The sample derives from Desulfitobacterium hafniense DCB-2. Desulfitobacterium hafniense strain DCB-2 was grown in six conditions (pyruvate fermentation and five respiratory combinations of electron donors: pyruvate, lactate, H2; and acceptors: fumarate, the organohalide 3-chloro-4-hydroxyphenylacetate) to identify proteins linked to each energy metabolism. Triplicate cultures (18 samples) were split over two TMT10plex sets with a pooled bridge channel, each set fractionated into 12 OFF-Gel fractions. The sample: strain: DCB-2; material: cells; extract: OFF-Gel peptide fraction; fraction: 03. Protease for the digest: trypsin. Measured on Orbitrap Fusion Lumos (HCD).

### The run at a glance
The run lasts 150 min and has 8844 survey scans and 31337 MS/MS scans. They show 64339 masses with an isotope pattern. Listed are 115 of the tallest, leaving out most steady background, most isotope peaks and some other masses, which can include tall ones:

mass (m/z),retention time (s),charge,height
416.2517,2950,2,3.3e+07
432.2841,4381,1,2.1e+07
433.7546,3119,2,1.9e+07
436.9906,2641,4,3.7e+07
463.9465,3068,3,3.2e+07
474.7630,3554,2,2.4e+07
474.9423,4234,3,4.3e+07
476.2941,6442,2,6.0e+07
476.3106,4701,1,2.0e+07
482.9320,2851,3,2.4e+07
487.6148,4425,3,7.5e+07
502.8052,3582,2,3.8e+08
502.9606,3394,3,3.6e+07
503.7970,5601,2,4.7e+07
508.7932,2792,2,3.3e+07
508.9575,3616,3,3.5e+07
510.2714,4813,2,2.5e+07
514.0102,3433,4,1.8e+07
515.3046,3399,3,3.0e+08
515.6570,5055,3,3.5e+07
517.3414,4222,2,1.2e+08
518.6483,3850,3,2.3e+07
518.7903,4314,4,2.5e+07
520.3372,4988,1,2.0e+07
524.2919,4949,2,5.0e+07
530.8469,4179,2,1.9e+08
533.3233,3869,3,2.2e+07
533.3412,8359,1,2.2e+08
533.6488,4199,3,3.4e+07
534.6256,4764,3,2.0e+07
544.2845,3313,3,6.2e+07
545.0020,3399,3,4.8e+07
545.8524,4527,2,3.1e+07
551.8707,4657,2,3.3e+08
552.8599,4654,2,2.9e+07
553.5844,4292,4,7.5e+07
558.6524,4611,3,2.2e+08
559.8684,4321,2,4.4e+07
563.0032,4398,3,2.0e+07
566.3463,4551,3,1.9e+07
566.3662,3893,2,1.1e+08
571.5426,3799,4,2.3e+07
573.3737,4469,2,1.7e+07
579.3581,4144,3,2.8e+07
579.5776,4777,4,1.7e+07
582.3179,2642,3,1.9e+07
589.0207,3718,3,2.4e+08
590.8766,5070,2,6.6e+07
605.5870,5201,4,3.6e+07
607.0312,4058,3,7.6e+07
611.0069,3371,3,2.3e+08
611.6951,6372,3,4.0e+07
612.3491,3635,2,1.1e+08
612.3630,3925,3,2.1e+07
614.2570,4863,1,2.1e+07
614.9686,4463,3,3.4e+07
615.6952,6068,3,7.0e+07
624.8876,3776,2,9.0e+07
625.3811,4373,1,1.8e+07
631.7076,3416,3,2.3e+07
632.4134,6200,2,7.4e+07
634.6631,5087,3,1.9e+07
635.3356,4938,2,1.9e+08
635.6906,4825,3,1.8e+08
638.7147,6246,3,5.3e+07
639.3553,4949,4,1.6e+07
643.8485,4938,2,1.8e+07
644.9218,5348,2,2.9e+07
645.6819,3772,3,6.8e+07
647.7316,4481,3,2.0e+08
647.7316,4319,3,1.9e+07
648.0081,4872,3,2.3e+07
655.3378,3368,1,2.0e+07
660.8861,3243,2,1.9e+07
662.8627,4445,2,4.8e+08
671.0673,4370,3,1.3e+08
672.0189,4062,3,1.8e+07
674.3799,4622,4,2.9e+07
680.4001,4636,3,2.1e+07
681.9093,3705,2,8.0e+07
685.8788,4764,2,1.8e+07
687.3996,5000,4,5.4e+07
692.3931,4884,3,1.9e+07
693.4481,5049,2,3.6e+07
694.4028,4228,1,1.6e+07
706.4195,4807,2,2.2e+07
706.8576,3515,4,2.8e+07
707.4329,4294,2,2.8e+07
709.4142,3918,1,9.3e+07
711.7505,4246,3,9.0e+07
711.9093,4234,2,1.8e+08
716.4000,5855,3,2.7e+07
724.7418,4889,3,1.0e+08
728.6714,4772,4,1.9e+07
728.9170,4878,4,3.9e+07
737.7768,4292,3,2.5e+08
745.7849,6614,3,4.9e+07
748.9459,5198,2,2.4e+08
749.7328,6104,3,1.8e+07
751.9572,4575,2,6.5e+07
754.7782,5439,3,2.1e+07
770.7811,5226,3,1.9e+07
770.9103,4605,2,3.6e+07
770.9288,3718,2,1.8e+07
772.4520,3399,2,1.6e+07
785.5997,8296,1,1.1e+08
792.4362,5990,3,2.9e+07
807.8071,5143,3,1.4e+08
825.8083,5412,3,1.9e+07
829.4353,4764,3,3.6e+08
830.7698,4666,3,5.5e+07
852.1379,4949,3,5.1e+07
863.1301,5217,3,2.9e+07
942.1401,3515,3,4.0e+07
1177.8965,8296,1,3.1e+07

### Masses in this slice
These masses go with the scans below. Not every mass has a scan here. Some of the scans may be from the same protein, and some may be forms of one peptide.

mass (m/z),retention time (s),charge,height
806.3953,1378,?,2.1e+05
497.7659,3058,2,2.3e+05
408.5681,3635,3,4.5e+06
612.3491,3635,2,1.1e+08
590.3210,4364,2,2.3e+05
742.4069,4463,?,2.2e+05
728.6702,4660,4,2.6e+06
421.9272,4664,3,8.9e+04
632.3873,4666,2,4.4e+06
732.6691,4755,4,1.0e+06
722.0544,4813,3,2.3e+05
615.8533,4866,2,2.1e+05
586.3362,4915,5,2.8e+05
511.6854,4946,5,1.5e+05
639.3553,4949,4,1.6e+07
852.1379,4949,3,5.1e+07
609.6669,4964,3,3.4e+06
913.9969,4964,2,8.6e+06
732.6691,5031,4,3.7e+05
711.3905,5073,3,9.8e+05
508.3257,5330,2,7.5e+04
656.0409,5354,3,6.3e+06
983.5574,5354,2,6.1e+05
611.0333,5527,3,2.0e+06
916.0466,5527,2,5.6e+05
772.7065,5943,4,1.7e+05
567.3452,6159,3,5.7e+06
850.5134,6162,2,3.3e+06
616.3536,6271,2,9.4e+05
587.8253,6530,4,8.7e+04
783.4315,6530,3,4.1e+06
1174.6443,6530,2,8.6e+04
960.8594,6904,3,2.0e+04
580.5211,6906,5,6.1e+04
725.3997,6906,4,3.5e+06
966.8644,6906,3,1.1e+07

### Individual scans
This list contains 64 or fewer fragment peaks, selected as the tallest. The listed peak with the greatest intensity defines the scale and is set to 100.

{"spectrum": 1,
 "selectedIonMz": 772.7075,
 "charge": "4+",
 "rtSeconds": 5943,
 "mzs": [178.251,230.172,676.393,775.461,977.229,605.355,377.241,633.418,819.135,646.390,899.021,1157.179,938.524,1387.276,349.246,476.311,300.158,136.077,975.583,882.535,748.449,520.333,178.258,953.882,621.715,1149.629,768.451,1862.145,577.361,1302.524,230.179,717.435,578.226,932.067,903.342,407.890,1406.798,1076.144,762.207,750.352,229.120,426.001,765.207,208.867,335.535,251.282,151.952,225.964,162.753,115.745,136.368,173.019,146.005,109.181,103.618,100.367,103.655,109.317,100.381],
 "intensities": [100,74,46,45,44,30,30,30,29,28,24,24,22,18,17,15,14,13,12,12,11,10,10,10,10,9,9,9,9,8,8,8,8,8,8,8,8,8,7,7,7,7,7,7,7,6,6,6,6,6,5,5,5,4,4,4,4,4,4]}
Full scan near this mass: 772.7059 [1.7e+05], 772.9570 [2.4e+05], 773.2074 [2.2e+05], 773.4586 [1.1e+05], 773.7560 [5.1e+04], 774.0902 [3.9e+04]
Proposed sequence: [TMT6plex]-FVEAVYTVSVK[TMT6plex]DGEK[TMT6plex]DLGSK[TMT6plex]
How sure: confident
Alternative assignments: -
Marked peaks: {"Imm-Y": 136.077, "int. VE": 229.120, "intact tag": 230.172, "int. VEA": 300.158, "a1": 349.246, "b1": 377.241, "b2": 476.311, "y3": 520.333, "a3": 577.361, "b3": 605.355, "y11 3+": 621.715, "y4": 633.418, "y8 2+": 646.390, "b4": 676.393, "y14 3+": 717.435, "y5": 748.449, "prec-NH3 4+": 768.451, "b5": 775.461, "b16 3+": 819.135, "y10 2+": 882.535, "b12 2+": 899.021, "y11 2+": 932.067, "b6": 938.524, "y12 2+": 975.583, "y15 2+": 1157.179, "y9": 1406.798}

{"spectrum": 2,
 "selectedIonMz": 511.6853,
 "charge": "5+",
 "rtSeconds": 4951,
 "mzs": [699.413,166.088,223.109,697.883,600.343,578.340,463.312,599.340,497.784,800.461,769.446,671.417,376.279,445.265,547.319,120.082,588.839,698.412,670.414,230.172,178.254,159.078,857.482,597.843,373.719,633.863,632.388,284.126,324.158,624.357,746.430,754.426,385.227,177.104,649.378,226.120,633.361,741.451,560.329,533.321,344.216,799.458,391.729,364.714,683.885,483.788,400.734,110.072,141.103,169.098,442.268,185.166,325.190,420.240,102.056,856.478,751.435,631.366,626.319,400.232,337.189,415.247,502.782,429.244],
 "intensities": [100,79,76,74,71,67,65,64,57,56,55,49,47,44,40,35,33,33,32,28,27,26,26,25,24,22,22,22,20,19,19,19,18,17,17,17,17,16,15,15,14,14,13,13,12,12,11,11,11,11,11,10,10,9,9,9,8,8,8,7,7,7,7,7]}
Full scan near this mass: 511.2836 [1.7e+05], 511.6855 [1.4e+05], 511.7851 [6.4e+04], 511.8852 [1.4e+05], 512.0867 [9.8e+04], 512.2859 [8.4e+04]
Proposed sequence: [TMT6plex]-LTTSHPQVTAELVSDPADSK[TMT6plex]
How sure: confident
Alternative assignments: -
Marked peaks: {"Imm-E": 102.056, "Imm-H": 110.072, "intact tag": 230.172, "int. DPA": 284.126, "y4 2+": 325.190, "y5-H2O 2+": 364.714, "y5 2+": 373.719, "y1": 376.279, "b5 2+": 385.227, "y2": 463.312, "b7 2+": 497.784, "b8 2+": 547.319, "y3-H2O": 560.329, "y3": 578.340, "b9-H2O 2+": 588.839, "b9 2+": 597.843, "b10-H2O 2+": 624.357, "int. PQVTAE": 626.319, "y4-H2O": 631.366, "b4": 632.388, "b10 2+": 633.361, "b10 2+ isotope": 633.863, "y4": 649.378, "b11 2+": 697.883, "a5": 741.451, "y5": 746.430, "b5-H2O": 751.435, "b12 2+": 754.426, "b5": 769.446}

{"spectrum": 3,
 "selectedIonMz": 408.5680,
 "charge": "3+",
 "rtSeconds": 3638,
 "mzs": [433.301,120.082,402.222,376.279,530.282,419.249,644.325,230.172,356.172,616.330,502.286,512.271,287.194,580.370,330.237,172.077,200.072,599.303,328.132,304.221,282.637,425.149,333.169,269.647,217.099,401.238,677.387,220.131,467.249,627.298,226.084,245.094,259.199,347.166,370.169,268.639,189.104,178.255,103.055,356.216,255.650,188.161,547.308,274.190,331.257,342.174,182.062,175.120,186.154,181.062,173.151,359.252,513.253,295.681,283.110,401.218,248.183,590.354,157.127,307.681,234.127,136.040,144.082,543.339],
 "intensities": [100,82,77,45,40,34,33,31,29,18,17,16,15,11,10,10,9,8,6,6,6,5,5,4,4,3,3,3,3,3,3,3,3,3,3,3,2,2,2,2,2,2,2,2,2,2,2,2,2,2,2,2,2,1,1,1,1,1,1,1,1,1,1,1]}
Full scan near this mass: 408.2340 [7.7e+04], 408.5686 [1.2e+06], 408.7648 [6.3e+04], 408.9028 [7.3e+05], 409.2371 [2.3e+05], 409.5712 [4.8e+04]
Proposed sequence: [TMT6plex]-GDQNFGK[TMT6plex]
How sure: confident
Alternative assignments: -
Marked peaks: {"Imm-F": 120.082, "intact tag": 230.172, "a1": 259.199, "b1": 287.194, "y1-NH3": 359.252, "y1": 376.279, "b2": 402.222, "y2": 433.301, "a3": 502.286, "b3-H2O": 512.271, "b3-NH3": 513.253, "b3": 530.282, "y3": 580.370, "a4": 616.330, "b4-NH3": 627.298, "b4": 644.325, "y4-NH3": 677.387}

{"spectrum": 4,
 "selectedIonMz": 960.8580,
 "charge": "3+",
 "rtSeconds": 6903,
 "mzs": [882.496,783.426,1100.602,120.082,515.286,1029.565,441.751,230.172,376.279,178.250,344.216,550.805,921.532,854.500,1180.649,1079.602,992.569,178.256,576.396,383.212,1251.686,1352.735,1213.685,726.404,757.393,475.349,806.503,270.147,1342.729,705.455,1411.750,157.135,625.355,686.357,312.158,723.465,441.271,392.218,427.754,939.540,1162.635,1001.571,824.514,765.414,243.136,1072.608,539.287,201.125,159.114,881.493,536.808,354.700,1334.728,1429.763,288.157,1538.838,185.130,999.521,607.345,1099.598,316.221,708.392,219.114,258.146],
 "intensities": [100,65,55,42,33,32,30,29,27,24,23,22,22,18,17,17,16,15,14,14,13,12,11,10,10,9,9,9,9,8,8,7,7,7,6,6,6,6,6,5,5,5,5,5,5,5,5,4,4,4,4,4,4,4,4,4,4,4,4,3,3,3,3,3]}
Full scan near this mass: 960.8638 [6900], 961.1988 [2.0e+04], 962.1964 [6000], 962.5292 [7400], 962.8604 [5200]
Proposed sequence: no reliable match

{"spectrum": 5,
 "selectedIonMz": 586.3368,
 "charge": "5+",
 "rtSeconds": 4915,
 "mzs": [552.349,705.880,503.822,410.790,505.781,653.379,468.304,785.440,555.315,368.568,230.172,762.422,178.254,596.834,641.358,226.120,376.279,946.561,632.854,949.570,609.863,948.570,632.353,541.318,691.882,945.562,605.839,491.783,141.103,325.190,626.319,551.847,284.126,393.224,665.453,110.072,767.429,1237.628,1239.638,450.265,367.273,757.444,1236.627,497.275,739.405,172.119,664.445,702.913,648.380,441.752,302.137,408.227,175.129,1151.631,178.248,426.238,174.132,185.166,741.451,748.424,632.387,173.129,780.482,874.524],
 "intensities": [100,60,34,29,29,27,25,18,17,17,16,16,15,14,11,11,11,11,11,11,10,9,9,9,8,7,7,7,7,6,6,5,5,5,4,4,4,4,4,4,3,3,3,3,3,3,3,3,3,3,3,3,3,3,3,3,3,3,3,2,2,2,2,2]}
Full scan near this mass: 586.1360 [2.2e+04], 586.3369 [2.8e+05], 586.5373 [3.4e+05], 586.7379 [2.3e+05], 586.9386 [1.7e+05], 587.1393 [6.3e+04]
Proposed sequence: [TMT6plex]-LTTSH[Oxidation]PQVTAELVSDPADSK[TMT6plex]K[TMT6plex]
How sure: leaning
Alternative assignments: -
Marked peaks: {"Imm-H": 110.072, "int. PQ": 226.120, "intact tag": 230.172, "int. DPA": 284.126, "int. TAE": 302.137, "int. PQV": 325.190, "y2 2+": 367.273, "y6 3+": 368.568, "y1": 376.279, "b5 2+": 393.224, "y3 2+": 410.790, "int. PQVT": 426.238, "b6 2+": 441.752, "y4 2+": 468.304, "int. PQVTA": 497.275, "y5 2+": 503.822, "b7 2+": 505.781, "y6 2+": 552.349, "b8 2+": 555.315, "b9-H2O 2+": 596.834, "b9 2+": 605.839, "y7 2+": 609.863, "int. PQVTAE": 626.319, "b10-H2O 2+": 632.353, "b4": 632.387, "b10-H2O 2+ isotope": 632.854, "b10 2+": 641.358, "y8 2+": 653.379, "y9 2+": 702.913, "b11 2+": 705.880, "a5": 757.444, "b12 2+": 762.422, "b5-H2O": 767.429, "b5": 785.440}

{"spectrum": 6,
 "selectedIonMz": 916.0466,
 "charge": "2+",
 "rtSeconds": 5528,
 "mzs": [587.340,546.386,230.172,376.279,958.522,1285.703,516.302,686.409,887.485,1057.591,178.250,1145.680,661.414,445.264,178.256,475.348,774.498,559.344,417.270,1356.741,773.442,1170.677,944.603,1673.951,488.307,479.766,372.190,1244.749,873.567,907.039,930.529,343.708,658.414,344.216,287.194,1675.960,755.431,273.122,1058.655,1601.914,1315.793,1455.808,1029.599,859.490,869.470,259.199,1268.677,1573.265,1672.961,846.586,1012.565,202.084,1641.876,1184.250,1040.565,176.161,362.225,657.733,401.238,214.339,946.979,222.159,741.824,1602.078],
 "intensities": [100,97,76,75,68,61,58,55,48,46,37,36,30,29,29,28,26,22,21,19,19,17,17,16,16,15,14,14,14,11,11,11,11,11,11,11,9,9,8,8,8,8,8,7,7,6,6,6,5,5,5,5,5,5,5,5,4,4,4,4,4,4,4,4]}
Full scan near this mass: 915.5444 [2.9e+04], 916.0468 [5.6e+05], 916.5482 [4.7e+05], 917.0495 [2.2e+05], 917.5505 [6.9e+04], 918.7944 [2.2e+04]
Proposed sequence: [TMT6plex]-GGTAAVSNAVIDAVK[TMT6plex]
How sure: confident
Alternative assignments: -
Marked peaks: {"int. SN": 202.084, "intact tag": 230.172, "a1": 259.199, "int. SNA": 273.122, "b1": 287.194, "b2": 344.216, "int. AVSN": 372.190, "y1": 376.279, "a3": 417.270, "b3": 445.264, "y2": 475.348, "a4": 488.307, "b4": 516.302, "y3": 546.386, "a5": 559.344, "b5": 587.340, "a6": 658.414, "y4": 661.414, "b6": 686.409, "b7-H2O": 755.431, "b7": 773.442, "y5": 774.498, "a8": 859.490, "b8-H2O": 869.470, "y6": 873.567, "b8": 887.485, "prec-H2O 2+": 907.039, "a9": 930.529, "y7": 944.603, "b9": 958.522, "a10": 1029.599, "b10-NH3": 1040.565, "b10": 1057.591, "y8": 1058.655, "y9": 1145.680, "b11": 1170.677, "y10": 1244.749, "b12-NH3": 1268.677, "b12": 1285.703, "y11": 1315.793, "b13": 1356.741, "b14": 1455.808}

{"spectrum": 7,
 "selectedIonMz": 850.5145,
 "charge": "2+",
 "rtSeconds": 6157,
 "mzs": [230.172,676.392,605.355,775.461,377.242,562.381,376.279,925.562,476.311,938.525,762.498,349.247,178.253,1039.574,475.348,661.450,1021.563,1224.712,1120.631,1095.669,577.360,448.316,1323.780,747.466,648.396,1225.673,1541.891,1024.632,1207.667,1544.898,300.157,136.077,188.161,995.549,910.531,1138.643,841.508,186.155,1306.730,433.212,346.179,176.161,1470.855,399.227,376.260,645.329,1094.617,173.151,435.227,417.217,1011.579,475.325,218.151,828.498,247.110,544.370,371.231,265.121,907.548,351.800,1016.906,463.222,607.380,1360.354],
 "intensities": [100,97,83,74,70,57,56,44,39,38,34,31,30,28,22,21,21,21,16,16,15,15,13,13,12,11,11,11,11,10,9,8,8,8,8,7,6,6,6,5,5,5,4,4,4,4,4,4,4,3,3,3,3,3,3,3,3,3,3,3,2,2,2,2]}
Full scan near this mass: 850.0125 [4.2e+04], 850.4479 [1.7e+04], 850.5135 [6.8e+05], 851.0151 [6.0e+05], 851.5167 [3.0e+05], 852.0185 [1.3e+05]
Relative to scan 1, the neutral mass is about 1387.79 Da lighter. Shared peaks include scan 1's b1, b2, b3, b4, b5 and b6.
Proposed sequence: [TMT6plex]-FVEAVYTVSVK[TMT6plex]
How sure: confident
Alternative assignments: -
Marked peaks: {"Imm-Y": 136.077, "intact tag": 230.172, "int. YT-H2O": 247.110, "int. YT": 265.121, "int. VEA": 300.157, "a1": 349.247, "y1": 376.279, "b1": 377.242, "int. VEAV": 399.227, "int. AVYT": 435.227, "a2": 448.316, "int. EAVY": 463.222, "y2": 475.348, "b2": 476.311, "y3-H2O": 544.370, "y3": 562.381, "a3": 577.360, "b3": 605.355, "a4": 648.396, "y4": 661.450, "b4": 676.392, "a5": 747.466, "y5": 762.498, "b5": 775.461, "prec-H2O 2+": 841.508, "y6-H2O": 907.548, "a6": 910.531, "y6": 925.562, "b6": 938.525, "a7": 1011.579, "b7-H2O": 1021.563, "y7": 1024.632, "b7": 1039.574, "y8": 1095.669, "b8-H2O": 1120.631, "b8": 1138.643, "b9-H2O": 1207.667, "y9": 1224.712, "b9": 1225.673, "b10-H2O": 1306.730, "y10": 1323.780}

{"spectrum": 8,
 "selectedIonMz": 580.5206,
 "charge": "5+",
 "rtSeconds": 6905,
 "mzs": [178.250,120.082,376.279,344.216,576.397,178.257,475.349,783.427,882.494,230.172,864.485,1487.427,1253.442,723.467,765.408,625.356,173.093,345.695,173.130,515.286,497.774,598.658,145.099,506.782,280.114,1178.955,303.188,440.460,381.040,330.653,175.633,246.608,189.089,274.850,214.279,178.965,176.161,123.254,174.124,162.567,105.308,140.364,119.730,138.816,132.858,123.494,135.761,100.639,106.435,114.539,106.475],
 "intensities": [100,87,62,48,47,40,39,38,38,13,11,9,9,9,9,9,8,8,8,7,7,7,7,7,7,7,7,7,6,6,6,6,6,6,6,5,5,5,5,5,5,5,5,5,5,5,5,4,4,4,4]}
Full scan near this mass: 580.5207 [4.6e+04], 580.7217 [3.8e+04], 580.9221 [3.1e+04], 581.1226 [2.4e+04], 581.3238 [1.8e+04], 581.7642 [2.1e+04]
Proposed sequence: [TMT6plex]-NPPSTGVFALESVTATSADTFTVK[TMT6plex]
How sure: fairly confident
Alternative assignments: -
Marked peaks: {"Imm-F": 120.082, "int. TA-CO": 145.099, "int. TA": 173.093, "int. ST": 189.089, "intact tag": 230.172, "b1": 344.216, "y1": 376.279, "y2": 475.349, "y3": 576.397, "b4": 625.356, "y4": 723.467, "b6": 783.427, "b7-H2O": 864.485, "b7": 882.494}

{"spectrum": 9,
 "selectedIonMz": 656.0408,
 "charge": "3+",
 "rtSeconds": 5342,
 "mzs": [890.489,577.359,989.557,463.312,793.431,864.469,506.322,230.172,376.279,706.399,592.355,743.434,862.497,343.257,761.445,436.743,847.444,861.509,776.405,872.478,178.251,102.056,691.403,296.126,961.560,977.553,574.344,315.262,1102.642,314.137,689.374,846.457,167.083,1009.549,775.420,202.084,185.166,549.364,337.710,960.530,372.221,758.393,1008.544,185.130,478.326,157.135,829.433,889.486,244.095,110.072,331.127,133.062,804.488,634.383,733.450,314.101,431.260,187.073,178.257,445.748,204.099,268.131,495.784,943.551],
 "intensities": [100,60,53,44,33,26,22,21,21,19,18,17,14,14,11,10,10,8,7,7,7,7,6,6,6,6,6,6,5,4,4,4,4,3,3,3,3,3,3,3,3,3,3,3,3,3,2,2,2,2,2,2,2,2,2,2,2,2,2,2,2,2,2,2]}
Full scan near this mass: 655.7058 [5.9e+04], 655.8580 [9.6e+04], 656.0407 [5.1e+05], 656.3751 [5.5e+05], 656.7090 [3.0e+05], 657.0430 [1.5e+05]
Proposed sequence: [TMT6plex]-LYAPSEVIASNESK[TMT6plex]
How sure: confident
Alternative assignments: -
Marked peaks: {"Imm-E": 102.056, "int. IA-CO": 157.135, "int. IA": 185.130, "int. SN": 202.084, "intact tag": 230.172, "int. NE": 244.095, "int. PSE-H2O": 296.126, "int. PSE": 314.137, "a1": 315.262, "int. SNE": 331.127, "b1": 343.257, "y1": 376.279, "y2": 463.312, "a2": 478.326, "b2": 506.322, "a3": 549.364, "y3-H2O": 574.344, "b3": 577.359, "y3": 592.355, "y4-NH3": 689.374, "y4": 706.399, "a5": 733.450, "b5-H2O": 743.434, "b5": 761.445, "y5-H2O": 775.420, "y5-NH3": 776.405, "y5": 793.431, "y6-H2O": 846.457, "y6-NH3": 847.444, "a6": 862.497, "y6": 864.469, "b6-H2O": 872.478, "b6": 890.489, "y7-NH3": 960.530, "a7": 961.560, "y7": 977.553, "b7": 989.557, "b8": 1102.642}

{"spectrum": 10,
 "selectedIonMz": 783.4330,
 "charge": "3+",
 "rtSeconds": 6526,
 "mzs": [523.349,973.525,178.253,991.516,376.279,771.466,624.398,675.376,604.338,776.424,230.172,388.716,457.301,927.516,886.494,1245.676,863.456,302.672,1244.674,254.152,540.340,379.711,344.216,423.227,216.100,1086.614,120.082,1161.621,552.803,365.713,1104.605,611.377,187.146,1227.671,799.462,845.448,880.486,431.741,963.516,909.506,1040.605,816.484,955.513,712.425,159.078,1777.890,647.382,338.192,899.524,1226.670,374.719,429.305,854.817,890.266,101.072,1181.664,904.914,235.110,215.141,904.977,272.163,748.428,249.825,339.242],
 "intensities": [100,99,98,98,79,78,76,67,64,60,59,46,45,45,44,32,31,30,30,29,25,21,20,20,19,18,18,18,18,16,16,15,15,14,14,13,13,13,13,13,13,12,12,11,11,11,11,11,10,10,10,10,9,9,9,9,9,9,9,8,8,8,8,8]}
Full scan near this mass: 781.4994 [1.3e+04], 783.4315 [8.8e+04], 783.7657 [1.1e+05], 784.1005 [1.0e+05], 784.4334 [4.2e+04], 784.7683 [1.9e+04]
Proposed sequence: [TMT6plex]-NLM[Oxidation]ATSQIGTLSDFTFK[TMT6plex]
How sure: confident
Alternative assignments: -
Marked peaks: {"Imm-Q": 101.072, "Imm-F": 120.082, "int. GT": 159.078, "int. TL-CO": 187.146, "int. TL": 215.141, "int. SQ": 216.100, "intact tag": 230.172, "int. IGT-H2O": 254.152, "int. IGT": 272.163, "b1": 344.216, "y1": 376.279, "a2": 429.305, "b2": 457.301, "y2": 523.349, "b3-CH4SO": 540.340, "b3": 604.338, "b4-CH4SO": 611.377, "y3": 624.398, "a4": 647.382, "b4": 675.376, "b5-CH4SO": 712.425, "a5": 748.428, "y4": 771.466, "b5": 776.424, "b6-CH4SO": 799.462, "b6-H2O": 845.448, "b6": 863.456, "y5": 886.494, "b7-CH4SO": 927.516, "y6-H2O": 955.513, "a7": 963.516, "y6": 973.525, "b7": 991.516, "b8-CH4SO": 1040.605, "y7": 1086.614, "b8": 1104.605, "b9": 1161.621, "y9-H2O": 1226.670, "y9-H2O isotope": 1227.671, "y9": 1244.674, "y9 isotope": 1245.676}

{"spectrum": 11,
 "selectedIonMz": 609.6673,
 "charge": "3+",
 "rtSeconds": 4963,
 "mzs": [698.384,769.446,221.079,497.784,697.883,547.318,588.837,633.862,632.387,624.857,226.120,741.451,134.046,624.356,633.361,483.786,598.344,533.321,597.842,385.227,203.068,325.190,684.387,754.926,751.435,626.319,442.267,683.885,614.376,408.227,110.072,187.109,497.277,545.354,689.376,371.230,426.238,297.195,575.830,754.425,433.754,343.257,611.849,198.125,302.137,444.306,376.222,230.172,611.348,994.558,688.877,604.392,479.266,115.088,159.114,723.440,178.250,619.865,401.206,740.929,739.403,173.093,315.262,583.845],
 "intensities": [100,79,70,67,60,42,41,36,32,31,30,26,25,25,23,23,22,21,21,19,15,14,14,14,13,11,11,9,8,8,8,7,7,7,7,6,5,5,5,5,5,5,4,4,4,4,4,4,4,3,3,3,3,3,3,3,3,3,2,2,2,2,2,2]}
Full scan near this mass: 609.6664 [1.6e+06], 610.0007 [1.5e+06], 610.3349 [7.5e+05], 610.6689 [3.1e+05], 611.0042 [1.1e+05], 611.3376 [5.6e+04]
Relative to scan 2, this peptide measures about 727.41 Da lighter. Recurring here: that scan's b5, b5 2+, b7 2+, b8 2+, b9 2+, b10 2+, b11 2+ and b12 2+.
Proposed sequence: [TMT6plex]-LTTSHPQVTAELVSD
How sure: confident
Alternative assignments: -
Marked peaks: {"Imm-H": 110.072, "y1": 134.046, "int. VS-CO": 159.114, "int. TA": 173.093, "int. VS": 187.109, "int. PQ-CO": 198.125, "y2-H2O": 203.068, "y2": 221.079, "int. PQ": 226.120, "intact tag": 230.172, "y3-H2O": 302.137, "a1": 315.262, "int. PQV": 325.190, "b1": 343.257, "b5-H2O 2+": 376.222, "b5 2+": 385.227, "int. VTAE": 401.206, "int. PQVT": 426.238, "b6 2+": 433.754, "b2": 444.306, "int. PQVTA": 497.277, "b7 2+": 497.784, "b3": 545.354, "b8 2+": 547.318, "b9-H2O 2+": 588.837, "b9 2+": 597.842, "b9 2+ isotope": 598.344, "a4": 604.392, "b4-H2O": 614.376, "b10-H2O 2+": 624.356, "b10-H2O 2+ isotope": 624.857, "int. PQVTAE": 626.319, "b4": 632.387, "b10 2+": 633.361, "b10 2+ isotope": 633.862, "b11-H2O 2+": 688.877, "b11-NH3 2+": 689.376, "b11 2+": 697.883, "b11 2+ isotope": 698.384, "a5": 741.451, "b5-H2O": 751.435, "b12 2+": 754.425, "b5": 769.446, "b7": 994.558}

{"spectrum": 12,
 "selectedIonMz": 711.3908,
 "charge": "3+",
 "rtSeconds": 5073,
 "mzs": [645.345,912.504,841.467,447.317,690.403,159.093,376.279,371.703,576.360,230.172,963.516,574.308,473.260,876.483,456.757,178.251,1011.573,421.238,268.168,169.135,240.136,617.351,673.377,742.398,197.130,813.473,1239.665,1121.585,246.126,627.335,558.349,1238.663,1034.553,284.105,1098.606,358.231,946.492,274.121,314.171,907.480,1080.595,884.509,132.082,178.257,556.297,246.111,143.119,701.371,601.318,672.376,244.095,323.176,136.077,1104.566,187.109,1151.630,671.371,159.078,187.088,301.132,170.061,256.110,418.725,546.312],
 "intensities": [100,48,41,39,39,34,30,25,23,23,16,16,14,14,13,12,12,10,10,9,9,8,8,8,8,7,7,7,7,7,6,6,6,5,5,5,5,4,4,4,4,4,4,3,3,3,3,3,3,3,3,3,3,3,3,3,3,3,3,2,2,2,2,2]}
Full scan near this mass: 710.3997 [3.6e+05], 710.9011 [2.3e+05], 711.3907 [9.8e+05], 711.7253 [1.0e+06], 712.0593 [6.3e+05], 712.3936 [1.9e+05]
Proposed sequence: [TMT6plex]-QDTAPVAVSASWNEAK[TMT6plex]
How sure: confident
Alternative assignments: -
Marked peaks: {"int. SA": 159.078, "Imm-W": 159.093, "int. PV-CO": 169.135, "int. VS": 187.109, "int. PV": 197.130, "intact tag": 230.172, "int. NE": 244.095, "int. SAS": 246.111, "int. SW-CO": 246.126, "int. SW-H2O": 256.110, "int. APV": 268.168, "int. SW": 274.121, "int. WN": 301.132, "b1": 358.231, "y1": 376.279, "y2": 447.317, "b2": 473.260, "a3": 546.312, "b3-H2O": 556.297, "y3-H2O": 558.349, "b3": 574.308, "y3": 576.360, "a4": 617.351, "b4-H2O": 627.335, "b4": 645.345, "y4-NH3": 673.377, "y4": 690.403, "b5": 742.398, "a6": 813.473, "b6": 841.467, "y5": 876.483, "a7": 884.509, "b7": 912.504, "y6-NH3": 946.492, "y6": 963.516, "b8": 1011.573, "y7": 1034.553, "b9-H2O": 1080.595, "b9": 1098.606, "y8-NH3": 1104.566, "y8": 1121.585, "b10-H2O": 1151.630, "b11-H2O": 1238.663, "b11-H2O isotope": 1239.665}

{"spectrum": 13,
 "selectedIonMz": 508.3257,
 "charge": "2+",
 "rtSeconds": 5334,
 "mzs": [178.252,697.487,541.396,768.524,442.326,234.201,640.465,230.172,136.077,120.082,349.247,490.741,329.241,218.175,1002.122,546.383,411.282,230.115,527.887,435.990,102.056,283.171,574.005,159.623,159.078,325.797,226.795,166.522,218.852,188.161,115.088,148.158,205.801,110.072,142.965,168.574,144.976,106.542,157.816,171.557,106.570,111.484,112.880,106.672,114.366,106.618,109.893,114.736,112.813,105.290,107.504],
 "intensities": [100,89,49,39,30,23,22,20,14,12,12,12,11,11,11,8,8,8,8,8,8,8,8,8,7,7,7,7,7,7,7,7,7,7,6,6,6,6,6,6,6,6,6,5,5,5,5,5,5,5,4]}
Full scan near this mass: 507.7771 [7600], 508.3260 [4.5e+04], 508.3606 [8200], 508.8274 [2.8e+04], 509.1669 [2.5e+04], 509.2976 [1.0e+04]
Proposed sequence: [TMT6plex]-VIVVGAAAS
How sure: confident
Alternative assignments: -
Marked peaks: {"y2-H2O": 159.078, "y3-H2O": 230.115, "intact tag": 230.172, "b1": 329.241, "b2": 442.326, "b3": 541.396, "b4": 640.465, "b5": 697.487, "b6": 768.524}

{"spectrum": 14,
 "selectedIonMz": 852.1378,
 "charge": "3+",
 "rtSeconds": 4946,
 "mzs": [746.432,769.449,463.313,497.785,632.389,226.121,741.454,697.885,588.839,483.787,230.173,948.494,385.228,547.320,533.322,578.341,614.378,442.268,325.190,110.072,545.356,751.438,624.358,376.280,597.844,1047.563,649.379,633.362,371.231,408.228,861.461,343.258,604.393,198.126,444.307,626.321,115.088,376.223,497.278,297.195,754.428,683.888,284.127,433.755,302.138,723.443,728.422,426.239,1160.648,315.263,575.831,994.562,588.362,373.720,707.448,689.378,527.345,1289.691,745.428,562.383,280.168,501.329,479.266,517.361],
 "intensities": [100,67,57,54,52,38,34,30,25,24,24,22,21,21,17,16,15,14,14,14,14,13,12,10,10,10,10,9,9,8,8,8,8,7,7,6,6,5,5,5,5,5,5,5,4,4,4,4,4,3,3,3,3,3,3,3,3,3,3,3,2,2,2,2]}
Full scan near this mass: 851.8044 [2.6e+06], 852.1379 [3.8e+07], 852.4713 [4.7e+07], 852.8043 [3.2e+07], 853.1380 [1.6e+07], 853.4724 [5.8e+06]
Same neutral mass as scan 2, at another charge and at about the same time. Recurring here: scan 2's b12 2+, y1, y2, y3, y4, y4 2+, y5 and y5 2+.
Proposed sequence: [TMT6plex]-LTTSHPQVTAELVSDPADSK[TMT6plex]
How sure: confident
Alternative assignments: -
Marked peaks: {"Imm-H": 110.072, "int. PQ-CO": 198.126, "int. PQ": 226.121, "intact tag": 230.173, "int. DPA": 284.127, "int. TAE": 302.138, "a1": 315.263, "y4 2+": 325.190, "b1": 343.258, "y5 2+": 373.720, "b5-H2O 2+": 376.223, "y1": 376.280, "b5 2+": 385.228, "int. PQVT": 426.239, "b6 2+": 433.755, "b2": 444.307, "y2": 463.313, "int. PQVTA": 497.278, "b7 2+": 497.785, "a3": 517.361, "b3-H2O": 527.345, "b3": 545.356, "b8 2+": 547.320, "y3": 578.341, "b9-H2O 2+": 588.839, "b9 2+": 597.844, "a4": 604.393, "b4-H2O": 614.378, "b10-H2O 2+": 624.358, "int. PQVTAE": 626.321, "b4": 632.389, "b10 2+": 633.362, "y4": 649.379, "b11-NH3 2+": 689.378, "b11 2+": 697.885, "y5-H2O": 728.422, "a5": 741.454, "b12-H2O 2+": 745.428, "y5": 746.432, "b5-H2O": 751.438, "b12 2+": 754.428, "b5": 769.449, "y6": 861.461, "y7": 948.494, "b7": 994.562, "y8": 1047.563, "y9": 1160.648, "y10": 1289.691}

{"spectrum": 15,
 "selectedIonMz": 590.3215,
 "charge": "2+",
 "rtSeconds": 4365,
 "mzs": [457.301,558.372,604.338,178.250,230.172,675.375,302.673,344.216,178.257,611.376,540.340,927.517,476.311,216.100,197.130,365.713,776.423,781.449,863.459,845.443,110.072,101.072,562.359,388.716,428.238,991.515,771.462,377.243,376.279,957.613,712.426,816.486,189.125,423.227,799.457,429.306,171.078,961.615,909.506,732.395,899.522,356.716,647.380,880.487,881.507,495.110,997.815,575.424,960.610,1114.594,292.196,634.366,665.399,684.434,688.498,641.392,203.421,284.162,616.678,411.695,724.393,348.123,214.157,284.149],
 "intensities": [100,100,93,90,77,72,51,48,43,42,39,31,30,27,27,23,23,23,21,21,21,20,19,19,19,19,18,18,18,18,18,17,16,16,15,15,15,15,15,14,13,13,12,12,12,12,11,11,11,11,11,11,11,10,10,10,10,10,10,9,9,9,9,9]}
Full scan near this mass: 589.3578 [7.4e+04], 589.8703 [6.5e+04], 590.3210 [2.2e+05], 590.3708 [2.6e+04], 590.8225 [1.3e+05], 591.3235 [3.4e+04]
Compared with scan 10, the neutral mass is about 1168.65 Da lighter. The peaks in common include scan 10's b1, b2, b3, b4, b5, b6 and b7.
Proposed sequence: [TMT6plex]-NLM[Oxidation]ATSQIG
How sure: confident
Alternative assignments: -
Marked peaks: {"Imm-Q": 101.072, "y2": 189.125, "intact tag": 230.172, "b1": 344.216, "a2": 429.306, "b2": 457.301, "b3-CH4SO": 540.340, "b3": 604.338, "b4-CH4SO": 611.376, "a4": 647.380, "b4": 675.375, "b5-CH4SO": 712.426, "b5": 776.423, "b6-CH4SO": 799.457, "b6-H2O": 845.443, "b6": 863.459, "b7-CH4SO": 927.517, "b7": 991.515}

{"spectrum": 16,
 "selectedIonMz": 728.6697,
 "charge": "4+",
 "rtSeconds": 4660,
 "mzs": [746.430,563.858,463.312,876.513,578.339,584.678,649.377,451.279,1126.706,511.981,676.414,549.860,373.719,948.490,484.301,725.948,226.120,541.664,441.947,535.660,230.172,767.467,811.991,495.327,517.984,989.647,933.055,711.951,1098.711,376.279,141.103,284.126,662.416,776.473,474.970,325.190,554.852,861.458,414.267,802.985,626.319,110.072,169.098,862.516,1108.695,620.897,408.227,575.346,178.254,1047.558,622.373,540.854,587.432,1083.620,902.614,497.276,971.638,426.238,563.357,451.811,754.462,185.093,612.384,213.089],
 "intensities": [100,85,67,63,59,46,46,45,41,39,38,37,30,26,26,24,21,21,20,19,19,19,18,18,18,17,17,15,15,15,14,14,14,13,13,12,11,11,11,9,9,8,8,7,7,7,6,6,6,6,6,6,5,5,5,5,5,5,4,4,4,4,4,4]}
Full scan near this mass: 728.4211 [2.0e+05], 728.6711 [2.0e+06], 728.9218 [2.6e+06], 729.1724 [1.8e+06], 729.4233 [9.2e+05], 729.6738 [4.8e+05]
Compared with scan 14, the neutral mass is about 357.26 Da heavier. The peaks in common include scan 14's y3, y4, y4 2+, y5, y5 2+, y6, y7 and y8. Moved by the same mass, divided by the ion's charge: that scan's b3 to 902.614 (b4 here), b4 to 989.647 (b5 here), b5 to 1126.706 (b6 here), b5 2+ to 563.858 (b6 2+ here), b6 2+ to 612.384 (b7 2+ here).
Proposed sequence: [TMT6plex]-K[TMT6plex]LTTSHPQVTAELVSDPADSK[TMT6plex]
How sure: confident
Alternative assignments: -
Marked peaks: {"Imm-H": 110.072, "int. PA-CO": 141.103, "int. PA": 169.098, "int. DP-CO": 185.093, "int. DP": 213.089, "int. PQ": 226.120, "intact tag": 230.172, "int. DPA": 284.126, "y4 2+": 325.190, "y5 2+": 373.719, "y1": 376.279, "int. PQVT": 426.238, "b8 3+": 451.279, "b4 2+": 451.811, "y2": 463.312, "b9 3+": 484.301, "b5 2+": 495.327, "int. PQVTA": 497.276, "b10 3+": 517.984, "b11 3+": 541.664, "b6-H2O 2+": 554.852, "b6 2+": 563.858, "y3": 578.339, "b12 3+": 584.678, "b1": 587.432, "b7 2+": 612.384, "b13 3+": 622.373, "int. PQVTAE": 626.319, "y4": 649.377, "b8 2+": 676.414, "b9 2+": 725.948, "y5": 746.430, "b10-H2O 2+": 767.467, "b10 2+": 776.473, "b11-H2O 2+": 802.985, "b11 2+": 811.991, "y6": 861.458, "b12 2+": 876.513, "b4": 902.614, "b13 2+": 933.055, "y7": 948.490, "b5-H2O": 971.638, "b5": 989.647, "y8": 1047.558, "b16 2+": 1083.620, "a6": 1098.711, "b6-H2O": 1108.695, "b6": 1126.706}

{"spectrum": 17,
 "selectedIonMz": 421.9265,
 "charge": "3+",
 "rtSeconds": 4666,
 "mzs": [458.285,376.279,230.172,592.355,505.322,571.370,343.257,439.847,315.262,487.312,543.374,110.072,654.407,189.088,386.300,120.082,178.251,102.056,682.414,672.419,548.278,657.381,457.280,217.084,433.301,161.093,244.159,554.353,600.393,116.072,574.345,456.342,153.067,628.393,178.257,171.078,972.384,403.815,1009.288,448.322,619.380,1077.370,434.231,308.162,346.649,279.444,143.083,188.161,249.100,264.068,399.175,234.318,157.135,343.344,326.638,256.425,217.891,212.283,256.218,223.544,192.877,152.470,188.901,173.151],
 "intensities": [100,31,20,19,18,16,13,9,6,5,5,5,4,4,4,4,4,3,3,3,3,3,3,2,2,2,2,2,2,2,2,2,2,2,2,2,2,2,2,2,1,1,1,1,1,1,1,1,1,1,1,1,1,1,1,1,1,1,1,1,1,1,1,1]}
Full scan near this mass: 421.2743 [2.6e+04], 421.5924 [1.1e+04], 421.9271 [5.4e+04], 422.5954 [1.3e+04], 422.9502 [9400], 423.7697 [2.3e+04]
Proposed sequence: [TMT6plex]-IDITSEK[TMT6plex]
How sure: confident
Alternative assignments: -
Marked peaks: {"Imm-E": 102.056, "int. TS-CO": 161.093, "int. TS-H2O": 171.078, "int. TS": 189.088, "int. SE": 217.084, "intact tag": 230.172, "y2-H2O 2+": 244.159, "a1": 315.262, "b1": 343.257, "y1": 376.279, "b2": 458.285, "y2-H2O": 487.312, "y2": 505.322, "a3": 543.374, "b3": 571.370, "y3-H2O": 574.345, "y3": 592.355, "b4-H2O": 654.407, "b4": 672.419}

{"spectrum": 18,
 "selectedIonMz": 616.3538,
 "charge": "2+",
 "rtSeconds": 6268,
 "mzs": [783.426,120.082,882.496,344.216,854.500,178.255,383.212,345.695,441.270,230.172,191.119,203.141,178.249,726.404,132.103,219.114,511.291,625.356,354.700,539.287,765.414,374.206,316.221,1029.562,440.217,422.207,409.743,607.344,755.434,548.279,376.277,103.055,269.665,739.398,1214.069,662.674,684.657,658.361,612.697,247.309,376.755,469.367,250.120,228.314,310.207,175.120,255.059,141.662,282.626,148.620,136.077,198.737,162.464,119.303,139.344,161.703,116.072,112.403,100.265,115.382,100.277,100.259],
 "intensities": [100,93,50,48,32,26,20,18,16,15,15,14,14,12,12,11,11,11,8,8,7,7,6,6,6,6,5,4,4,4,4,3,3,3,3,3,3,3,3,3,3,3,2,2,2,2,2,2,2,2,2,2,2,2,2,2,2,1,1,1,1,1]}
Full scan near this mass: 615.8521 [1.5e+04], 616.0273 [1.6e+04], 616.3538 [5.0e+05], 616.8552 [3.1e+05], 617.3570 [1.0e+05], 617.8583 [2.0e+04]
Compared with scan 8, the neutral mass is about 1666.87 Da lighter. Shared peaks include scan 8's b1, b4, b6 and b7.
Proposed sequence: [TMT6plex]-NPPSTGVFAL
How sure: confident
Alternative assignments: -
Marked peaks: {"Imm-F": 120.082, "y1": 132.103, "int. FA-CO": 191.119, "y2": 203.141, "int. FA": 219.114, "intact tag": 230.172, "a1": 316.221, "b1": 344.216, "int. PPSTG": 440.217, "b2": 441.270, "int. PPSTGV": 539.287, "y6": 607.344, "b4": 625.356, "b5": 726.404, "a6": 755.434, "b6-H2O": 765.414, "b6": 783.426, "a7": 854.500, "b7": 882.496, "b8": 1029.562}

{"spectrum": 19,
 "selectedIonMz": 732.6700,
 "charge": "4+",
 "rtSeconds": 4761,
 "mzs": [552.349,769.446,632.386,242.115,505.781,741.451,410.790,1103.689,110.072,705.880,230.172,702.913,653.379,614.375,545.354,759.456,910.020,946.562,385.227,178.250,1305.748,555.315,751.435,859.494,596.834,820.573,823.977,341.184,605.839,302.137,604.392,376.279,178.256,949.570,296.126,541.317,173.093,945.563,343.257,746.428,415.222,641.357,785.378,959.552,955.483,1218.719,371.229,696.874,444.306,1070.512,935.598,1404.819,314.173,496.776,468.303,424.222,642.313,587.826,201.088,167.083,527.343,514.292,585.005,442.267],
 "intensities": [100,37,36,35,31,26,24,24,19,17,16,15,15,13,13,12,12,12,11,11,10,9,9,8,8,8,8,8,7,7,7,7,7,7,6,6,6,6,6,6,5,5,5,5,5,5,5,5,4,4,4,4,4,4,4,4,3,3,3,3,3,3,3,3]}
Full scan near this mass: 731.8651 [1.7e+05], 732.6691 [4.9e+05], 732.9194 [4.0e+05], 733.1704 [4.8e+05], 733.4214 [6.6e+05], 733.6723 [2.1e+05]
Relative to scan 14, the neutral mass is about 373.26 Da heavier. Recurring here: scan 14's b1, b2, b3, b4, b5, b5 2+ and y1.
Proposed sequence: [TMT6plex]-LTTSHP[Oxidation]QVTAELVSDPADSK[TMT6plex]K[TMT6plex]
How sure: leaning
Alternative assignments: -
Marked peaks: {"Imm-H": 110.072, "int. TA": 173.093, "int. AE": 201.088, "intact tag": 230.172, "int. P[Oxidation]Q": 242.115, "int. TAE": 302.137, "int. AEL": 314.173, "int. P[Oxidation]QV": 341.184, "b1": 343.257, "y1": 376.279, "b5 2+": 385.227, "y3 2+": 410.790, "int. TAEL": 415.222, "b2": 444.306, "y4 2+": 468.303, "b7-H2O 2+": 496.776, "b7 2+": 505.781, "b3-H2O": 527.343, "b3": 545.354, "y6 2+": 552.349, "b8 2+": 555.315, "b9-H2O 2+": 596.834, "a4": 604.392, "b9 2+": 605.839, "b4-H2O": 614.375, "b4": 632.386, "b10 2+": 641.357, "int. P[Oxidation]QVTAE": 642.313, "y8 2+": 653.379, "b11-H2O 2+": 696.874, "y9 2+": 702.913, "b11 2+": 705.880, "a5": 741.451, "b5-H2O": 751.435, "y10 2+": 759.456, "b5": 769.446, "y3": 820.573, "y11 2+": 823.977, "y12 2+": 859.494, "y13 2+": 910.020, "y4": 935.598, "y14 2+": 959.552, "y6": 1103.689, "y7": 1218.719, "y8": 1305.748, "y9": 1404.819}

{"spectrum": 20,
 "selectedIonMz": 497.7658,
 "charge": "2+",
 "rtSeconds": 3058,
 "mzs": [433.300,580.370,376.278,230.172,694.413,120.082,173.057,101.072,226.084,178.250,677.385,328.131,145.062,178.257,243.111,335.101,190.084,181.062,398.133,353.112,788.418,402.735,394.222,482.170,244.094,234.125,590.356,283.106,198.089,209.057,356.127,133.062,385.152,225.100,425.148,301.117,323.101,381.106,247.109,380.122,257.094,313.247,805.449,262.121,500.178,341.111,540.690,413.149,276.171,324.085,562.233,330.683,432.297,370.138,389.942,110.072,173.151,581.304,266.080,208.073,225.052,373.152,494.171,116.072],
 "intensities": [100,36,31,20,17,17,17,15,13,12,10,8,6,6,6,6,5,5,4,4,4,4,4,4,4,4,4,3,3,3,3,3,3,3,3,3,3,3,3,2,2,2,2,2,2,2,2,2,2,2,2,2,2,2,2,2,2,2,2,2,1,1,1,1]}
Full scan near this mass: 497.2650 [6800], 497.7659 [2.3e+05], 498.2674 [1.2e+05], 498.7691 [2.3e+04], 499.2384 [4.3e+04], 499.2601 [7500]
Against scan 3, this peptide measures about 229.17 Da lighter. Shared peaks include scan 3's y1, y2 and y3. Moved by the same mass: that scan's b2 to 173.057, b3 to 301.117.
Proposed sequence: GDQNFGK[TMT6plex]
How sure: fairly confident
Alternative assignments: -
Marked peaks: {"Imm-Q": 101.072, "Imm-F": 120.082, "a2": 145.062, "b2": 173.057, "intact tag": 230.172, "int. NF-CO": 234.125, "int. QN": 243.111, "int. DQ": 244.094, "int. NF": 262.121, "b3-H2O": 283.106, "b3": 301.117, "y1": 376.278, "b4-NH3": 398.133, "y2": 433.300, "b5": 562.233, "y3": 580.370, "y4-NH3": 677.385, "y4": 694.413, "y5-NH3": 805.449}

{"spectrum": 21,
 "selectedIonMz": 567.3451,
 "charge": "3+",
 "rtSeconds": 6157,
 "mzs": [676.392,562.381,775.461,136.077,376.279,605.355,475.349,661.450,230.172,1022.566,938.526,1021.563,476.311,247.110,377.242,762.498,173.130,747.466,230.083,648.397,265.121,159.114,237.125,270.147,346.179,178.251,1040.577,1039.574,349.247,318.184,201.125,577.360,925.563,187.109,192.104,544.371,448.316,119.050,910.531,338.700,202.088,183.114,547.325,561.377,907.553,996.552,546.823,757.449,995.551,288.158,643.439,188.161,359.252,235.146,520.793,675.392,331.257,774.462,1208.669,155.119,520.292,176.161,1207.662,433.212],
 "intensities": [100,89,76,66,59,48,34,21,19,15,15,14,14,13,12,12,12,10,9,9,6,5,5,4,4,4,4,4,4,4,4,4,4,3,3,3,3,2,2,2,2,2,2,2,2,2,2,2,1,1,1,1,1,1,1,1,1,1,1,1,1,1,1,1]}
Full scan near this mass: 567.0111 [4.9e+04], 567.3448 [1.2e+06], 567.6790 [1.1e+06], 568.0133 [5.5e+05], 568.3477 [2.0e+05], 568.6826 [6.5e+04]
Same neutral mass as scan 7, at another charge and at about the same time. Recurring here: scan 7's b6, b7, y1, y2, y3, y4, y5 and y6.
Proposed sequence: [TMT6plex]-FVEAVYTVSVK[TMT6plex]
How sure: confident
Alternative assignments: -
Marked peaks: {"Imm-Y": 136.077, "int. VS-CO": 159.114, "int. TV-CO": 173.130, "int. TV-H2O": 183.114, "int. VS": 187.109, "int. TV": 201.125, "intact tag": 230.172, "int. YT-CO": 237.125, "int. YT-H2O": 247.110, "int. YT": 265.121, "int. TVS-H2O": 270.147, "int. TVS": 288.158, "a1": 349.247, "y1-NH3": 359.252, "y1": 376.279, "b1": 377.242, "a2": 448.316, "y2": 475.349, "b2": 476.311, "y3-H2O": 544.371, "y3": 562.381, "a3": 577.360, "b3": 605.355, "y4-H2O": 643.439, "a4": 648.397, "y4": 661.450, "b4": 676.392, "a5": 747.466, "b5-H2O": 757.449, "y5": 762.498, "b5": 775.461, "y6-H2O": 907.553, "a6": 910.531, "y6": 925.563, "b6": 938.526, "b7-H2O": 1021.563, "b7-H2O isotope": 1022.566, "b7": 1039.574, "b7 isotope": 1040.577, "b9-H2O": 1207.662, "b9-H2O isotope": 1208.669}

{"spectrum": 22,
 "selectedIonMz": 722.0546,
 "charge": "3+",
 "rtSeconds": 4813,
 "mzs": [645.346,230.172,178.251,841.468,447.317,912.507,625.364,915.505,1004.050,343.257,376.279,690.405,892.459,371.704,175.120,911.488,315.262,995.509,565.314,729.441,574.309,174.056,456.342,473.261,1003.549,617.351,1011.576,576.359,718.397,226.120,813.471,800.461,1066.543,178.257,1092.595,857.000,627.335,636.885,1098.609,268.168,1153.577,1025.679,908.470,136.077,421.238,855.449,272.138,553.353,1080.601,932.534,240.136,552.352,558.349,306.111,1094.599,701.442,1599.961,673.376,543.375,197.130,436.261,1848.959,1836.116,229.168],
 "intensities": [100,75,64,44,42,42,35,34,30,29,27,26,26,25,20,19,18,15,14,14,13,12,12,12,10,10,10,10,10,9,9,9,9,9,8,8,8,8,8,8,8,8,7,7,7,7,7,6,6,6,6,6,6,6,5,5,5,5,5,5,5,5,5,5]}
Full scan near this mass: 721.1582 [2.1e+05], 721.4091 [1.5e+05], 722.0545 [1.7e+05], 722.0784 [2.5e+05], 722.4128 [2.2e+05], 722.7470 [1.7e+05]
Against scan 12, the neutral mass is about 31.99 Da heavier. Shared peaks include that scan's b6, b7, b8, b9, y1, y2, y3 and y4. Shifted by that mass: scan 12's y5 to 908.470, y6 to 995.509, y7 to 1066.543, y8 to 1153.577.
Proposed sequence: [TMT6plex]-QDTAPVAVSASW[Dioxidation]NEAK[TMT6plex]
How sure: fairly confident
Alternative assignments: -
Marked peaks: {"intact tag": 230.172, "int. APV": 268.168, "y1": 376.279, "y2": 447.317, "b2": 473.261, "y3-H2O": 558.349, "b3": 574.309, "y3": 576.359, "a4": 617.351, "b4-H2O": 627.335, "b4": 645.346, "y4-NH3": 673.376, "y4": 690.405, "a6": 813.471, "b6": 841.468, "y5": 908.470, "b7": 912.507, "y6": 995.509, "b8": 1011.576, "y7": 1066.543, "b9-H2O": 1080.601, "b9": 1098.609, "y8": 1153.577}

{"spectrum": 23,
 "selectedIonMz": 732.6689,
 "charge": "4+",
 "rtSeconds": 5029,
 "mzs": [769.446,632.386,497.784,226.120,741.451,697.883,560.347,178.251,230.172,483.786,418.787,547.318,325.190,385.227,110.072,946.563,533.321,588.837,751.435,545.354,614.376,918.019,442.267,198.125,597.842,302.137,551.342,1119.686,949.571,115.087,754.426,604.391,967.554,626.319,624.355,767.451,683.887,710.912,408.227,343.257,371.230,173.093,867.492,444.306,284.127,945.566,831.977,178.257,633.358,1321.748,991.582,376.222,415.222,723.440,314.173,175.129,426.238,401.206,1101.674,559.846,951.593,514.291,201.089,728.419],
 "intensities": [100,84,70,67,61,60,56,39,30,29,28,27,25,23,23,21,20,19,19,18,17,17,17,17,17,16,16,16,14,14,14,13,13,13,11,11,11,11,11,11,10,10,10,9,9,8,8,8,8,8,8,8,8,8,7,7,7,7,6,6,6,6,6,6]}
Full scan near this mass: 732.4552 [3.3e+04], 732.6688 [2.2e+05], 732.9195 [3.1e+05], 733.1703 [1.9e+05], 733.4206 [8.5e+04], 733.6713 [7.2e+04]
Proposed sequence: none found

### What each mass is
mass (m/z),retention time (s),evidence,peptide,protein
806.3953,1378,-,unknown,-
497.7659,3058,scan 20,GDQNFGK[TMT6plex],Putative cell wall binding repeat 2-containing protein (B8FWI6)
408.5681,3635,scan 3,[TMT6plex]-GDQNFGK[TMT6plex],Putative cell wall binding repeat 2-containing protein (B8FWI6)
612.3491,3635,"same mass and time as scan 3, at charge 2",[TMT6plex]-GDQNFGK[TMT6plex],Putative cell wall binding repeat 2-containing protein (B8FWI6)
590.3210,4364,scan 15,[TMT6plex]-NLM[Oxidation]ATSQIG,Putative cell wall binding repeat 2-containing protein (B8FWI6)
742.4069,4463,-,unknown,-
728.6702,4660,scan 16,[TMT6plex]-K[TMT6plex]LTTSHPQVTAELVSDPADSK[TMT6plex],Putative cell wall binding repeat 2-containing protein (B8FWI6)
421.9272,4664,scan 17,[TMT6plex]-IDITSEK[TMT6plex],Putative cell wall binding repeat 2-containing protein (B8FWI6)
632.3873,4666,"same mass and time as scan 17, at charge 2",[TMT6plex]-IDITSEK[TMT6plex],Putative cell wall binding repeat 2-containing protein (B8FWI6)
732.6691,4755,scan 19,[TMT6plex]-LTTSHP[Oxidation]QVTAELVSDPADSK[TMT6plex]K[TMT6plex] (uncertain),"Putative cell wall binding repeat 2-containing protein (B8FWI6), if the peptide is right"
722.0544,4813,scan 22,[TMT6plex]-QDTAPVAVSASW[Dioxidation]NEAK[TMT6plex],Putative cell wall binding repeat 2-containing protein (B8FWI6)
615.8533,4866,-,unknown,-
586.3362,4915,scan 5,[TMT6plex]-LTTSH[Oxidation]PQVTAELVSDPADSK[TMT6plex]K[TMT6plex] (uncertain),"Putative cell wall binding repeat 2-containing protein (B8FWI6), if the peptide is right"
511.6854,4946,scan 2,[TMT6plex]-LTTSHPQVTAELVSDPADSK[TMT6plex],Putative cell wall binding repeat 2-containing protein (B8FWI6)
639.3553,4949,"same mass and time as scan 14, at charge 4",[TMT6plex]-LTTSHPQVTAELVSDPADSK[TMT6plex],Putative cell wall binding repeat 2-containing protein (B8FWI6)
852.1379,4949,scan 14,[TMT6plex]-LTTSHPQVTAELVSDPADSK[TMT6plex],Putative cell wall binding repeat 2-containing protein (B8FWI6)
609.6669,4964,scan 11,[TMT6plex]-LTTSHPQVTAELVSD,Putative cell wall binding repeat 2-containing protein (B8FWI6)
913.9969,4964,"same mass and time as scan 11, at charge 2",[TMT6plex]-LTTSHPQVTAELVSD,Putative cell wall binding repeat 2-containing protein (B8FWI6)
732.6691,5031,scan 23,unknown,-
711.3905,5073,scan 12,[TMT6plex]-QDTAPVAVSASWNEAK[TMT6plex],Putative cell wall binding repeat 2-containing protein (B8FWI6)
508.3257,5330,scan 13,[TMT6plex]-VIVVGAAAS,Putative cell wall binding repeat 2-containing protein (B8FWI6)
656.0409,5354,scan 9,[TMT6plex]-LYAPSEVIASNESK[TMT6plex],Putative cell wall binding repeat 2-containing protein (B8FWI6)
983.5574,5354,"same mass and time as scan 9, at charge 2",[TMT6plex]-LYAPSEVIASNESK[TMT6plex],Putative cell wall binding repeat 2-containing protein (B8FWI6)
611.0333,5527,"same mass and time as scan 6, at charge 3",[TMT6plex]-GGTAAVSNAVIDAVK[TMT6plex],Putative cell wall binding repeat 2-containing protein (B8FWI6)
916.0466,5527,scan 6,[TMT6plex]-GGTAAVSNAVIDAVK[TMT6plex],Putative cell wall binding repeat 2-containing protein (B8FWI6)
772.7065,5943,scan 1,[TMT6plex]-FVEAVYTVSVK[TMT6plex]DGEK[TMT6plex]DLGSK[TMT6plex],Putative cell wall binding repeat 2-containing protein (B8FWI6)
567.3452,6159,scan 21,[TMT6plex]-FVEAVYTVSVK[TMT6plex],Putative cell wall binding repeat 2-containing protein (B8FWI6)
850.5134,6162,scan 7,[TMT6plex]-FVEAVYTVSVK[TMT6plex],Putative cell wall binding repeat 2-containing protein (B8FWI6)
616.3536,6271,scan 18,[TMT6plex]-NPPSTGVFAL,Putative cell wall binding repeat 2-containing protein (B8FWI6)
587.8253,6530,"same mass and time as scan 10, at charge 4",[TMT6plex]-NLM[Oxidation]ATSQIGTLSDFTFK[TMT6plex],Putative cell wall binding repeat 2-containing protein (B8FWI6)
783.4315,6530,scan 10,[TMT6plex]-NLM[Oxidation]ATSQIGTLSDFTFK[TMT6plex],Putative cell wall binding repeat 2-containing protein (B8FWI6)
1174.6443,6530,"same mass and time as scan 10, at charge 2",[TMT6plex]-NLM[Oxidation]ATSQIGTLSDFTFK[TMT6plex],Putative cell wall binding repeat 2-containing protein (B8FWI6)
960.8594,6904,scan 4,unknown,-
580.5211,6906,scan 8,[TMT6plex]-NPPSTGVFALESVTATSADTFTVK[TMT6plex],Putative cell wall binding repeat 2-containing protein (B8FWI6)
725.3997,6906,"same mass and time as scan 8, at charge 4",[TMT6plex]-NPPSTGVFALESVTATSADTFTVK[TMT6plex],Putative cell wall binding repeat 2-containing protein (B8FWI6)
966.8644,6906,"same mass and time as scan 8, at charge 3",[TMT6plex]-NPPSTGVFALESVTATSADTFTVK[TMT6plex],Putative cell wall binding repeat 2-containing protein (B8FWI6)

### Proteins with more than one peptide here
- Scans 1, 2, 3, 6, 7, 8, 9, 10, 11, 12, 13, 14, 15, 16, 17, 18, 20, 21 and 22: 15 peptides of Putative cell wall binding repeat 2-containing protein (Dhaf_4483, B8FWI6). These scans cover residues 108-116, 288-326, 343-358, 369-388, 400-406, 494-510, 557-583 and 631-644 of its 1135 residues. Scans 5 and 19 may belong here too.